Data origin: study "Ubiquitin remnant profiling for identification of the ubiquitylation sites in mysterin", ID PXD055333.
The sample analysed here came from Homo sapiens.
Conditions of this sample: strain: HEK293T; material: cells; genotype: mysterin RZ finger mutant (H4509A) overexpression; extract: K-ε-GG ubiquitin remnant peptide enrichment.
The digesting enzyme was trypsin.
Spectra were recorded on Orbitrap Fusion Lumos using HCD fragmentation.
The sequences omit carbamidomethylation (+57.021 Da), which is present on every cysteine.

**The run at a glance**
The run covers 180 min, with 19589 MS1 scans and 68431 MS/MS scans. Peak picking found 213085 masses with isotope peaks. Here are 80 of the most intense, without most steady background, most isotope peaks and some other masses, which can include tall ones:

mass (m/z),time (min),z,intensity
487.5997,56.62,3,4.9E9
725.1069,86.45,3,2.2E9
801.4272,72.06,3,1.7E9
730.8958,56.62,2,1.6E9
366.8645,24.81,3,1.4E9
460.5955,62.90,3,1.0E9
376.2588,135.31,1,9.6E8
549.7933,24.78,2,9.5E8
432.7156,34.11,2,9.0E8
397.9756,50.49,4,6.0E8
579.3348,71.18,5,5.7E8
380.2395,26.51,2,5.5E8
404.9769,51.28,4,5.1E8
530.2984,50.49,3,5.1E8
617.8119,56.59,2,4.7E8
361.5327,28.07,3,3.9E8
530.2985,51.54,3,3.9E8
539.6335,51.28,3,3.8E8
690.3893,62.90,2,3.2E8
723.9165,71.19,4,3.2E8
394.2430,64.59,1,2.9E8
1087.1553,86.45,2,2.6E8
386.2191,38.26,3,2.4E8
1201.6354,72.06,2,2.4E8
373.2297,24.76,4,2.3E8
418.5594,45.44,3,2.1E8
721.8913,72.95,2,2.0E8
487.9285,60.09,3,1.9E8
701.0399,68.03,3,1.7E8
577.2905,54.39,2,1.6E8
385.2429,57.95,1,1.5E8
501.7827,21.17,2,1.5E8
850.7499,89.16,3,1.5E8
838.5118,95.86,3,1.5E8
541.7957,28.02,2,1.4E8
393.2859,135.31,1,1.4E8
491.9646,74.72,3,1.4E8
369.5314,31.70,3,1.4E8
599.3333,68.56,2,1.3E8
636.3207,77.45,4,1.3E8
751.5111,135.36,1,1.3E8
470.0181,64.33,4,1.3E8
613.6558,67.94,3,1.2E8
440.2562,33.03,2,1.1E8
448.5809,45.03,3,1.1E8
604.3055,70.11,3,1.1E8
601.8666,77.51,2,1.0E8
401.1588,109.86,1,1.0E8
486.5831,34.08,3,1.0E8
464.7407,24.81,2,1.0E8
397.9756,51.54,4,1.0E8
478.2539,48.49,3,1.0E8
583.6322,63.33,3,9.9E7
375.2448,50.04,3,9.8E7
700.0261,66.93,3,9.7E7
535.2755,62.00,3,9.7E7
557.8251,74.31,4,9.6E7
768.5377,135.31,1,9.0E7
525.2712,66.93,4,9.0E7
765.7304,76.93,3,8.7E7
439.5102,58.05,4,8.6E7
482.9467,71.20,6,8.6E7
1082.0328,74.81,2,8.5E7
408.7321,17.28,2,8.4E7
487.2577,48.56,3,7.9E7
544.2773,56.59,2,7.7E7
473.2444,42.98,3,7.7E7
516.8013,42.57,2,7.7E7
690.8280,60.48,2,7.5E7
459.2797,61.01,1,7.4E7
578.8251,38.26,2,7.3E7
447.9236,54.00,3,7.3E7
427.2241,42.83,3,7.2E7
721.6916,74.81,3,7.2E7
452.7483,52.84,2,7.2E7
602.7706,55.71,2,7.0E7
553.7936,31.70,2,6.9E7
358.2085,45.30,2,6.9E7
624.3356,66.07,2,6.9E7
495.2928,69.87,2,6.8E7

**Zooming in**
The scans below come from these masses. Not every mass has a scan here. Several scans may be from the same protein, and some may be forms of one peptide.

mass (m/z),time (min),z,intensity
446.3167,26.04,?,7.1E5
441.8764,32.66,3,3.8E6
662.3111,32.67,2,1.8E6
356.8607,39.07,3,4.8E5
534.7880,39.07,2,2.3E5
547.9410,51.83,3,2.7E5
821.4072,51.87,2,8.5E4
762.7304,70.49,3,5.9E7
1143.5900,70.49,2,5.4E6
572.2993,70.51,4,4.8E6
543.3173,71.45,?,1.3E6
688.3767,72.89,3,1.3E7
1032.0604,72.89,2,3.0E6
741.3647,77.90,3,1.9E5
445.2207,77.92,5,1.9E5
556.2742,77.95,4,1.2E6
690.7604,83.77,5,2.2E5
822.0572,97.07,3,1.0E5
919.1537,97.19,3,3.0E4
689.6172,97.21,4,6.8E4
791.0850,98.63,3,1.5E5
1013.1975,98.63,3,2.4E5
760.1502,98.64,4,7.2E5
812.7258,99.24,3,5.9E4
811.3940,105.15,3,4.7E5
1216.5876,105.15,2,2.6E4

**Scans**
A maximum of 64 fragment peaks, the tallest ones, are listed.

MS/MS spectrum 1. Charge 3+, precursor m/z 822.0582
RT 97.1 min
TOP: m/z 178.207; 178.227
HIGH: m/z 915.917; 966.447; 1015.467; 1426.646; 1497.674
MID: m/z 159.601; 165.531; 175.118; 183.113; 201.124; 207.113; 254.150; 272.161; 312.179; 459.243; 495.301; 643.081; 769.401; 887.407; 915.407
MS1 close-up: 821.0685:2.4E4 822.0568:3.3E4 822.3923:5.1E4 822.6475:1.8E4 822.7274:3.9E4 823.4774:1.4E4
Possible identities:
1) LSAYSLGGFAAEW(diox)LSQEYFHR	strong, 85%
2) none of these	very weak, 15%
Source protein: E3 ubiquitin-protein ligase RNF213 (RNF213, Q63HN8)
Interpreted peaks: 175.118 y1, 312.179 y2, 459.243 y3, 966.447 y7, 1426.646 y10, 1497.674 y11, 915.407 y15++, 1015.467 y17++, 201.124 b2, 272.161 b3, 183.113 b2-H2O, 254.150 b3-H2O

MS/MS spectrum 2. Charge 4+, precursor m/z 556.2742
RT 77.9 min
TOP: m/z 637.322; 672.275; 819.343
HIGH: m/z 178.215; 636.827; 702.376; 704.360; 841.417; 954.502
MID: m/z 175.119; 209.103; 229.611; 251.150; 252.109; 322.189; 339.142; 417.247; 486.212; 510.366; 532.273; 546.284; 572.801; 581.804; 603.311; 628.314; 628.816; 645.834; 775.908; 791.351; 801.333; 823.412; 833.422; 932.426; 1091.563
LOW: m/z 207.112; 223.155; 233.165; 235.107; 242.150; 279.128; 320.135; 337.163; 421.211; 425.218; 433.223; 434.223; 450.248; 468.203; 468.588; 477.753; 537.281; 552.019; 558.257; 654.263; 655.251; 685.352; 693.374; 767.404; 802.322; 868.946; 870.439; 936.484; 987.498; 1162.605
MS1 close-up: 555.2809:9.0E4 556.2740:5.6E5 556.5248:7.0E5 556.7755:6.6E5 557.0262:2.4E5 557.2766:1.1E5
Possible identities:
1) HNSFADFLQAHLHTADLER	very strong, 99%
Source protein: E3 ubiquitin-protein ligase RNF213 (RNF213, Q63HN8)
Interpreted peaks: 175.119 y1, 417.247 y3, 532.273 y4, 603.311 y5, 704.360 y6, 841.417 y7, 421.211 y7++, 954.502 y8, 477.753 y8++, 1091.563 y9, 546.284 y9++, 1162.605 y10, 581.804 y10++, 645.834 y11++, 702.376 y12++, 468.588 y12+++, 775.908 y13++, 833.422 y14++, 868.946 y15++, 252.109 b2, 339.142 b3, 486.212 b4, 279.128 b5++, 672.275 b6, 819.343 b7, 932.426 b8, 823.412 y7-H2O, 936.484 y8-H2O, 537.281 y9-H2O++, 572.801 y10-H2O++, 636.827 y11-H2O++, 637.322 y11-NH3++, 693.374 y12-H2O++, 468.203 b4-H2O, 654.263 b6-H2O, 655.251 b6-NH3, 801.333 b7-H2O, 802.322 b7-NH3, 791.351 a7, 552.019 precursor-NH3++++, 207.112 int. SF-CO, 209.103 int. AH, 223.155 int. HL-CO, 235.107 int. SF, 242.150 int. LQ, 251.150 int. HL, 322.189 int. AHL, 337.163 int. QAH, 450.248 int. LQAH

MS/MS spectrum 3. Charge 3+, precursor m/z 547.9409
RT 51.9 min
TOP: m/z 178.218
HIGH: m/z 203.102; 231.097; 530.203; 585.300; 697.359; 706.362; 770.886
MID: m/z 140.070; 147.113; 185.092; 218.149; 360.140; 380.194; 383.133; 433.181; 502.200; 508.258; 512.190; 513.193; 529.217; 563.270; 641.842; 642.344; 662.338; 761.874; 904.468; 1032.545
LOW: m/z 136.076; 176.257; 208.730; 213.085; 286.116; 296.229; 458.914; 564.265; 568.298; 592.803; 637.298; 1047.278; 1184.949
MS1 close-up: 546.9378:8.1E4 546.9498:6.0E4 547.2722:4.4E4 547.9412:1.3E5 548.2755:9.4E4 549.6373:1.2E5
Possible identities:
1) TEELHQK(gg)VSEEAK	very strong, 99%
Source protein: E3 ubiquitin-protein ligase RNF213 (RNF213, Q63HN8)
Interpreted peaks: 147.113 y1, 218.149 y2, 563.270 y5, 662.338 y6, 904.468 y7, 1032.545 y8, 585.300 y9++, 641.842 y10++, 706.362 y11++, 770.886 y12++, 231.097 b2, 360.140 b3, 508.258 y8-NH3++, 697.359 y11-H2O++, 761.874 y12-H2O++, 213.085 b2-H2O, 203.102 a2, 380.194 int. ELH, 642.344 y10++ 13C

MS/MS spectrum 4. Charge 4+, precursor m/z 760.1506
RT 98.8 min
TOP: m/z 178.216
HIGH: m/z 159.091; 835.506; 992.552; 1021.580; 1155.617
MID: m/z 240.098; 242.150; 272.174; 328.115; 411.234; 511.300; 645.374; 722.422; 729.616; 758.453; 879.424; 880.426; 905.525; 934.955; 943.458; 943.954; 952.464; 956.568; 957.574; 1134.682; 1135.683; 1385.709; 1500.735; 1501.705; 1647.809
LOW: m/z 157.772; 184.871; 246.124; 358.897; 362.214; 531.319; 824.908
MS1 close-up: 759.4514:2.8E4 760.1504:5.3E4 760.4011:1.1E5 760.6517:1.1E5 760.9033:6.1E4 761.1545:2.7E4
Possible identities:
1) APK(gg)PTLLWLQQFDTEYSFLK(gg)EVR	moderate, 70%
2) none of these	very weak, 30%
Source protein: E3 ubiquitin-protein ligase RNF213 (RNF213, Q63HN8), if the peptide is right
Interpreted peaks: 645.374 y4, 758.453 y5, 905.525 y6, 992.552 y7, 1155.617 y8, 1385.709 y10, 1500.735 y11, 1647.809 y12, 952.464 y14++, 411.234 b3, 722.422 b6, 835.506 b7, 1021.580 b8, 511.300 b8++, 1134.682 b9, 879.424 y13-H2O++, 943.458 y14-H2O++, 943.954 y14-NH3++, 242.150 int. LQ, 159.091 immonium W, 1135.683 b9 13C

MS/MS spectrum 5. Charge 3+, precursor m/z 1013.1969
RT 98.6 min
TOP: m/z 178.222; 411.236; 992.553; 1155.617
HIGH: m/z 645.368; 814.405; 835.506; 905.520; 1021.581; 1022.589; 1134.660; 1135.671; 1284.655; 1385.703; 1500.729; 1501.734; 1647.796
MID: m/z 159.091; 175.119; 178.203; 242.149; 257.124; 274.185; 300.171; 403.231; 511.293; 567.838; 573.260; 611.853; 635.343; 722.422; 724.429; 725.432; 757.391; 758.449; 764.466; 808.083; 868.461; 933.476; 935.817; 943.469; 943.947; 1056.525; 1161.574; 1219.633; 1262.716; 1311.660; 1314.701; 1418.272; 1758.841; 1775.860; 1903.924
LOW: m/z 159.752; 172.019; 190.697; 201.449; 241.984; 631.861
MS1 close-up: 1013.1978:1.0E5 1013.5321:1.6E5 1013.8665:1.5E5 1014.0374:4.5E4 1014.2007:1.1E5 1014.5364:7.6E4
Possible identities:
1) APK(gg)PTLLWLQQFDTEYSFLK(gg)EVR	moderate, 75%
2) none of these	very weak, 25%
Source protein: E3 ubiquitin-protein ligase RNF213 (RNF213, Q63HN8), if the peptide is right
Interpreted peaks: 175.119 y1, 274.185 y2, 403.231 y3, 645.368 y4, 758.449 y5, 905.520 y6, 992.553 y7, 1155.617 y8, 1284.655 y9, 1385.703 y10, 1500.729 y11, 1647.796 y12, 1775.860 y13, 1903.924 y14, 411.236 b3, 722.422 b6, 835.506 b7, 1021.581 b8, 511.293 b8++, 1134.660 b9, 567.838 b9++, 1262.716 b10, 631.861 b10++, 1758.841 y13-NH3, 943.469 y14-H2O++, 943.947 y14-NH3++, 868.461 b14-H2O++, 933.476 b15-NH3++, 242.149 int. LQ, 257.124 int. QQ, 300.171 int. LW, 764.466 int. PK(gg)PTLL, 159.091 immonium W, 1022.589 b8 13C, 1135.671 b9 13C, 1501.734 y11 13C

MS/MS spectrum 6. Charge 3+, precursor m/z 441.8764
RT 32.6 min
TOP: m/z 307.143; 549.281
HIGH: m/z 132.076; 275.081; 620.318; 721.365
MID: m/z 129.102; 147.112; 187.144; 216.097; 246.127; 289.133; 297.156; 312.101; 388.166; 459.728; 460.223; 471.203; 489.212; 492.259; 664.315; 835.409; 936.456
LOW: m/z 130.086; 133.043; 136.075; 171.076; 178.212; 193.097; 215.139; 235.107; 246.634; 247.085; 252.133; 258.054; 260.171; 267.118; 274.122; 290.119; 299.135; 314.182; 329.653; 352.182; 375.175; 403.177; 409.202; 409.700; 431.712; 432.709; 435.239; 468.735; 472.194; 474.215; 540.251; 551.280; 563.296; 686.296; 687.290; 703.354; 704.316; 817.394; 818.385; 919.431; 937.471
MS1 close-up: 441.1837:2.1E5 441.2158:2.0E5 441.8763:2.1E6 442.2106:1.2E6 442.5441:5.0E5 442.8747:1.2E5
Possible identities:
1) NCLTNTAK(gg)CK	very strong, 99%
Source protein: E3 ubiquitin-protein ligase RNF213 (RNF213, Q63HN8)
Interpreted peaks: 147.112 y1, 307.143 y2, 549.281 y3, 620.318 y4, 721.365 y5, 835.409 y6, 936.456 y7, 468.735 y7++, 275.081 b2, 388.166 b3, 489.212 b4, 129.102 y1-H2O, 130.086 y1-NH3, 289.133 y2-H2O, 290.119 y2-NH3, 703.354 y5-H2O, 352.182 y5-H2O++, 817.394 y6-H2O, 818.385 y6-NH3, 409.202 y6-H2O++, 919.431 y7-NH3, 459.728 y7-H2O++, 460.223 y7-NH3++, 258.054 b2-NH3, 471.203 b4-H2O, 686.296 b6-H2O, 247.085 a2, 187.144 int. LT-CO, 215.139 int. LT, 216.097 int. TN, 246.127 int. CL-CO, 274.122 int. CL, 314.182 int. AK(gg), 403.177 int. K(gg)C, 474.215 int. AK(gg)C, 133.043 immonium C(cam)

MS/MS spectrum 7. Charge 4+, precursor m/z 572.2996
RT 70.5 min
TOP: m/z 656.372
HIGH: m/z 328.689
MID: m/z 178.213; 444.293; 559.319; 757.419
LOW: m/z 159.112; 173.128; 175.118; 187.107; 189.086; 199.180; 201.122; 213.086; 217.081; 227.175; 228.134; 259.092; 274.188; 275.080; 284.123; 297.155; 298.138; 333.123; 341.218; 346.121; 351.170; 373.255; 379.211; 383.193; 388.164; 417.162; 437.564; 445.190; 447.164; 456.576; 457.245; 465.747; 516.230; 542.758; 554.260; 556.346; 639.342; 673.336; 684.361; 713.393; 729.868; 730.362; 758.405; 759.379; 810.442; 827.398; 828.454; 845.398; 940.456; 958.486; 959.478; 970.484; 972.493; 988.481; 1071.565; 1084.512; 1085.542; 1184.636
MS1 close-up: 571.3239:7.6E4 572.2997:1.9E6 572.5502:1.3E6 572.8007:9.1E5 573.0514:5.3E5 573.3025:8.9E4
Possible identities:
1) VSEEAK(gg)SILLNCATPDAVVR	very strong, 99%
Source protein: E3 ubiquitin-protein ligase RNF213 (RNF213, Q63HN8)
Interpreted peaks: 175.118 y1, 274.188 y2, 373.255 y3, 444.293 y4, 559.319 y5, 656.372 y6, 328.689 y6++, 757.419 y7, 379.211 y7++, 828.454 y8, 988.481 y9, 187.107 b2, 445.190 b4, 516.230 b5, 845.398 b7, 958.486 b8, 1071.565 b9, 1184.636 b10, 729.868 b12++, 639.342 y6-NH3, 810.442 y8-H2O, 970.484 y9-H2O, 1084.512 y10-H2O, 542.758 y10-H2O++, 1085.542 y19-NH3++, 298.138 b3-H2O, 827.398 b7-H2O, 940.456 b8-H2O, 159.112 a2, 173.128 int. SI-CO, 189.086 int. SE-CO, 199.180 int. IL-CO, 201.122 int. SI, 213.086 int. PD, 217.081 int. SE, 227.175 int. IL, 228.134 int. LN, 259.092 int. EE, 275.080 int. NC, 284.123 int. PDA, 333.123 int. CAT, 341.218 int. LLN, 346.121 int. SEE, 383.193 int. PDAV, 388.164 int. LNC, 417.162 int. SEEA, 447.164 int. NCAT, 556.346 int. K(gg)SIL

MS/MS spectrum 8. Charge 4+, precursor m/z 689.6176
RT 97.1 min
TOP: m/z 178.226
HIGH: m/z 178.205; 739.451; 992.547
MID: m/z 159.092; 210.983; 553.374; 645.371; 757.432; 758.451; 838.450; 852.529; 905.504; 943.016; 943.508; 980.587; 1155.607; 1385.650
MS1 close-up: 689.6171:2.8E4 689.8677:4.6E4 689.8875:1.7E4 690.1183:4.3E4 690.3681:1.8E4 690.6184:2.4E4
Possible identities:
1) KPTLLWLQQFDTEYSFLK(gg)EVR	strong, 90%
Source protein: E3 ubiquitin-protein ligase RNF213 (RNF213, Q63HN8)
Interpreted peaks: 645.371 y4, 758.451 y5, 905.504 y6, 992.547 y7, 1155.607 y8, 553.374 b5, 739.451 b6, 852.529 b7, 980.587 b8, 159.092 immonium W

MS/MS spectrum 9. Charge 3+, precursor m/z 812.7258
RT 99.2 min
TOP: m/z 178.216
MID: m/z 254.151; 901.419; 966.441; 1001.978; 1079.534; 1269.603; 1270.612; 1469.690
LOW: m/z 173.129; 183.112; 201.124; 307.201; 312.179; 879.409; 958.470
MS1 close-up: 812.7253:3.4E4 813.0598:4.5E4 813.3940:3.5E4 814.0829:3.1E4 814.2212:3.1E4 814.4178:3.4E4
Possible identities:
1) LSAYSLGGFAAEW(kyn)LSQEYFHR	weak, 40%
2) none of these	weak, 60%
Source protein: E3 ubiquitin-protein ligase RNF213 (RNF213, Q63HN8), if the peptide is right
Interpreted peaks: 312.179 y2, 879.409 y6, 966.441 y7, 1079.534 y8, 1269.603 y9, 1469.690 y11, 901.419 y15++, 201.124 b2, 183.112 b2-H2O, 254.151 b3-H2O, 173.129 a2

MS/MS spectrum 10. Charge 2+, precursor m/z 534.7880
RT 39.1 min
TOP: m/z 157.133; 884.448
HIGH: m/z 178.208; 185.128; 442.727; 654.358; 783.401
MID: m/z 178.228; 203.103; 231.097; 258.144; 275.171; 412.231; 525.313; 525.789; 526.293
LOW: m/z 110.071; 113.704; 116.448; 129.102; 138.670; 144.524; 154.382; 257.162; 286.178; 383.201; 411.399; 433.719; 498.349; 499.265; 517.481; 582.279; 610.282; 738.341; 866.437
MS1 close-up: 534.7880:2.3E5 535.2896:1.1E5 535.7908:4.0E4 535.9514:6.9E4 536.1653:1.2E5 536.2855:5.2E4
Possible identities:
1) ALTEELHQK	very strong, 99%
Source protein: E3 ubiquitin-protein ligase RNF213 (RNF213, Q63HN8)
Interpreted peaks: 275.171 y2, 412.231 y3, 525.313 y4, 654.358 y5, 783.401 y6, 884.448 y7, 442.727 y7++, 499.265 y8++, 185.128 b2, 286.178 b3, 129.102 y1-H2O, 257.162 y2-H2O, 258.144 y2-NH3, 383.201 y6-H2O++, 866.437 y7-H2O, 433.719 y7-H2O++, 157.133 a2, 203.103 int. TE-CO, 231.097 int. TE, 110.071 immonium H

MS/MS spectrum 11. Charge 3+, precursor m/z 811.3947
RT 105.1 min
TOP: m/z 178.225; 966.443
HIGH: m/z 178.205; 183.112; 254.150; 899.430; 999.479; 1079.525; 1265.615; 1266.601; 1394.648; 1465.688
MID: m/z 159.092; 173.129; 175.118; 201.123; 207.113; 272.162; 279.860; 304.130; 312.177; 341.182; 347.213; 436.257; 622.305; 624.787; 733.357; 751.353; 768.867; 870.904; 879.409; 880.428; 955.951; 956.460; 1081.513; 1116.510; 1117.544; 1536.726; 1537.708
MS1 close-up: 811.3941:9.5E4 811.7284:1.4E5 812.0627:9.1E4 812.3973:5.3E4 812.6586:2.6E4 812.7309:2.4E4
Against scan 1, the neutral mass is about 31.99 Da lighter. Recurring here: scan 1's b2, b3, y1, y2 and y7. Shifted by that mass, divided by the ion's charge: scan 1's y10 to 1394.648, y11 to 1465.688, y15++ to 899.430, y17++ to 999.479.
Possible identities:
1) LSAYSLGGFAAEWLSQEYFHR	very strong, 99%
Source protein: E3 ubiquitin-protein ligase RNF213 (RNF213, Q63HN8)
Interpreted peaks: 175.118 y1, 312.177 y2, 622.305 y4, 751.353 y5, 879.409 y6, 966.443 y7, 1079.525 y8, 1265.615 y9, 1394.648 y10, 1465.688 y11, 733.357 y11++, 1536.726 y12, 768.867 y12++, 870.904 y14++, 899.430 y15++, 955.951 y16++, 999.479 y17++, 1116.510 y19++, 201.123 b2, 272.162 b3, 624.787 y9-NH3++, 183.112 b2-H2O, 254.150 b3-H2O, 173.129 a2, 159.092 immonium W, 956.460 y16++ 13C

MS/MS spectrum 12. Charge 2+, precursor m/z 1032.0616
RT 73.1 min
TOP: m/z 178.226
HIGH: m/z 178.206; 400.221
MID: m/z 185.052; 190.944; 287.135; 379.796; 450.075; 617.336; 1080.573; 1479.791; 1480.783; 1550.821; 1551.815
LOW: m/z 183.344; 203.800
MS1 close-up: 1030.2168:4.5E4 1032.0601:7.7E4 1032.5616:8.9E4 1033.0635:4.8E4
Possible identities:
1) SAQLIASAK(gg)YSVINEINK	strong, 85%
2) SAQLIASAKYSVINEINK(gg)	very weak, 5%
Localization is not certain.
Source protein: E3 ubiquitin-protein ligase RNF213 (RNF213, Q63HN8)
Interpreted peaks (top candidate): 617.336 y5, 1479.791 y12, 1550.821 y13, 287.135 b3, 400.221 b4, 1480.783 y12 13C, 1551.815 y13 13C

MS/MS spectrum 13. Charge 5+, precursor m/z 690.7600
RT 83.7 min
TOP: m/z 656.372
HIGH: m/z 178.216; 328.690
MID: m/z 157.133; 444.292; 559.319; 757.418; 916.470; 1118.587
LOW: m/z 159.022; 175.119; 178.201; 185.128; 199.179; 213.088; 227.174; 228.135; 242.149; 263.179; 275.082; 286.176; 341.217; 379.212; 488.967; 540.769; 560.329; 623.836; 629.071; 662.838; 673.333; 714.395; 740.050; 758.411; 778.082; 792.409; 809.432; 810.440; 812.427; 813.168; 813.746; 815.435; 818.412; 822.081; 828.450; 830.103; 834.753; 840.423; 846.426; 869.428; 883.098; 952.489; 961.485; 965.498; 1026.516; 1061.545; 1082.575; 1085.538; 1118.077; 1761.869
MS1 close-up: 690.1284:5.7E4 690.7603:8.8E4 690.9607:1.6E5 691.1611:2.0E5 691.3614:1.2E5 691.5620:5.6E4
Possible identities: unassigned

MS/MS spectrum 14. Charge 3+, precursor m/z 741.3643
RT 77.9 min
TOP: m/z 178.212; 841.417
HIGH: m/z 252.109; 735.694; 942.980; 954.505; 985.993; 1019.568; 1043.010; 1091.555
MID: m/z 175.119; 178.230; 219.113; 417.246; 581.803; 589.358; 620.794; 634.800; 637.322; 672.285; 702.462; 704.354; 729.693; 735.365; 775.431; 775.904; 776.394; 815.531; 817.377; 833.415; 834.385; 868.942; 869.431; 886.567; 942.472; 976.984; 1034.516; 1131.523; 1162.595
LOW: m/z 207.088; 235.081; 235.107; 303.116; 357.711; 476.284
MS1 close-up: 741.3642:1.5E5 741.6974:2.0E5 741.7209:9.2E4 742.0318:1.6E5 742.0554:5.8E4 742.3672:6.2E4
The same neutral mass as scan 2, in a different charge state and at about the same time. Shared peaks include scan 2's y7, y8, y9, y10, y10++, y13++, y14++ and y15++.
Possible identities:
1) HNSFADFLQAHLHTADLER	very strong, 99%
Source protein: E3 ubiquitin-protein ligase RNF213 (RNF213, Q63HN8)
Interpreted peaks: 175.119 y1, 417.246 y3, 704.354 y6, 841.417 y7, 954.505 y8, 1091.555 y9, 1162.595 y10, 581.803 y10++, 775.904 y13++, 833.415 y14++, 868.942 y15++, 942.472 y16++, 985.993 y17++, 1043.010 y18++, 252.109 b2, 672.285 b6, 1131.523 b10, 634.800 b11++, 637.322 y11-NH3++, 976.984 y17-H2O++, 235.081 b2-NH3, 735.365 precursor-H2O+++, 735.694 precursor-NH3+++, 219.113 int. FA, 235.107 int. SF, 942.980 y16++ 13C

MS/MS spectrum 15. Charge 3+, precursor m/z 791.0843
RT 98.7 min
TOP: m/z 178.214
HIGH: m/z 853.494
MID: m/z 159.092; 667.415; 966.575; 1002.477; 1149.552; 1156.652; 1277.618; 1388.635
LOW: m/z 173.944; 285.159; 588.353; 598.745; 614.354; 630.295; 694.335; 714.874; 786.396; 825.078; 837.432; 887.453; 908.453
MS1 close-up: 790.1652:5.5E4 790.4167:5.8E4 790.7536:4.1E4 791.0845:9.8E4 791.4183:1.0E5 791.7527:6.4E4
Possible identities:
1) K(gg)PTLLWLQQFDTEYSFLK	strong, 90%
Source protein: E3 ubiquitin-protein ligase RNF213 (RNF213, Q63HN8)
Interpreted peaks: 786.396 y6, 887.453 y7, 1002.477 y8, 1149.552 y9, 1277.618 y10, 667.415 b5, 853.494 b6, 966.575 b7, 630.295 y10-H2O++, 1388.635 y11-NH3, 694.335 y11-H2O++, 159.092 immonium W

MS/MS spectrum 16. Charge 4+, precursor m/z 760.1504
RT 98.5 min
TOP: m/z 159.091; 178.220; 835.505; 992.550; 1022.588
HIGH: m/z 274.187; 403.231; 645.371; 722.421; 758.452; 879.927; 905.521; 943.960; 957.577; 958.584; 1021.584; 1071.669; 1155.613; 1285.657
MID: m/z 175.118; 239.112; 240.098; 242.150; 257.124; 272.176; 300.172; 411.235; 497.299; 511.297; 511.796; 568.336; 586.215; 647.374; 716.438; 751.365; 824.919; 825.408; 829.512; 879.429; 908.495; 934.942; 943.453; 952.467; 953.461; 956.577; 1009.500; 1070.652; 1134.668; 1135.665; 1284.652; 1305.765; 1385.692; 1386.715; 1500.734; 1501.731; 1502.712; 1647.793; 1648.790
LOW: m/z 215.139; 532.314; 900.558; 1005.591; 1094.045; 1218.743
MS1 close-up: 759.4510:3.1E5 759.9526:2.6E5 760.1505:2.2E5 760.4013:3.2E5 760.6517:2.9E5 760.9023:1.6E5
Compared with scan 8, the neutral mass is about 282.13 Da heavier. The peaks in common include that scan's y4, y5, y6, y7 and y8. Moved by the same mass: that scan's b5 to 835.505 (b7 here), b6 to 1021.584 (b8 here), b7 to 1134.668 (b9 here).
Possible identities:
1) APK(gg)PTLLWLQQFDTEYSFLK(gg)EVR	moderate, 80%
2) none of these	very weak, 20%
Source protein: E3 ubiquitin-protein ligase RNF213 (RNF213, Q63HN8), if the peptide is right
Interpreted peaks: 175.118 y1, 274.187 y2, 403.231 y3, 645.371 y4, 758.452 y5, 905.521 y6, 992.550 y7, 1155.613 y8, 1284.652 y9, 1385.692 y10, 1500.734 y11, 1647.793 y12, 952.467 y14++, 411.235 b3, 722.421 b6, 835.505 b7, 1021.584 b8, 511.297 b8++, 1134.668 b9, 879.429 y13-H2O++, 879.927 y13-NH3++, 943.453 y14-H2O++, 943.960 y14-NH3++, 215.139 int. TL, 242.150 int. LQ, 257.124 int. QQ, 272.176 int. LW-CO, 300.172 int. LW, 159.091 immonium W, 511.796 b8++ 13C, 1022.588 b8 13C, 1285.657 y9 13C, 1501.731 y11 13C

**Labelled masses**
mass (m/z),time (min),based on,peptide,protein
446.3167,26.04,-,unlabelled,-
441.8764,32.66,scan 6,NCLTNTAK(gg)CK,RNF213
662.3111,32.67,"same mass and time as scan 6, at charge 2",NCLTNTAK(gg)CK,RNF213
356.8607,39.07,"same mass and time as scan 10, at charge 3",ALTEELHQK,RNF213
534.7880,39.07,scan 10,ALTEELHQK,RNF213
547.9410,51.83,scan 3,TEELHQK(gg)VSEEAK,RNF213
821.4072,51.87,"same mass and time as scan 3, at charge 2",TEELHQK(gg)VSEEAK,RNF213
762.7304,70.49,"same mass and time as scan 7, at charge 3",VSEEAK(gg)SILLNCATPDAVVR,RNF213
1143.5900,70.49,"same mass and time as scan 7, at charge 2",VSEEAK(gg)SILLNCATPDAVVR,RNF213
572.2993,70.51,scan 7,VSEEAK(gg)SILLNCATPDAVVR,RNF213
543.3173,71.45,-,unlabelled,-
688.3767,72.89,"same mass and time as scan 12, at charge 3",SAQLIASAK(gg)YSVINEINK (site uncertain),RNF213
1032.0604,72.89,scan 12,SAQLIASAK(gg)YSVINEINK (site uncertain),RNF213
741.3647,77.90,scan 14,HNSFADFLQAHLHTADLER,RNF213
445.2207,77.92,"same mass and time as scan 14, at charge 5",HNSFADFLQAHLHTADLER,RNF213
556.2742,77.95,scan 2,HNSFADFLQAHLHTADLER,RNF213
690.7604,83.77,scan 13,unlabelled,-
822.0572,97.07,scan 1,LSAYSLGGFAAEW(diox)LSQEYFHR,RNF213
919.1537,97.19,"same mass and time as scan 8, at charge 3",KPTLLWLQQFDTEYSFLK(gg)EVR,RNF213
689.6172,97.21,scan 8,KPTLLWLQQFDTEYSFLK(gg)EVR,RNF213
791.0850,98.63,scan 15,K(gg)PTLLWLQQFDTEYSFLK,RNF213
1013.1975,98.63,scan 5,APK(gg)PTLLWLQQFDTEYSFLK(gg)EVR (uncertain),"RNF213, if the peptide is right"
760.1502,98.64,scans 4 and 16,APK(gg)PTLLWLQQFDTEYSFLK(gg)EVR (uncertain),"RNF213, if the peptide is right"
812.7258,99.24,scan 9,LSAYSLGGFAAEW(kyn)LSQEYFHR (only a guess),"RNF213, if the peptide is right"
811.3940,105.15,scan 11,LSAYSLGGFAAEWLSQEYFHR,RNF213
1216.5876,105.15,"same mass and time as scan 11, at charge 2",LSAYSLGGFAAEWLSQEYFHR,RNF213

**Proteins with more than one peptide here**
- Scans 1, 2, 3, 6, 7, 8, 10, 11, 12, 14 and 15: 9 peptides of E3 ubiquitin-protein ligase RNF213 (RNF213, Q63HN8). These scans cover residues 3241-3290, 3293-3311, 3343-3373 and 3387-3404 of its 5207 residues. Scans 4, 5, 9 and 16 may belong here too.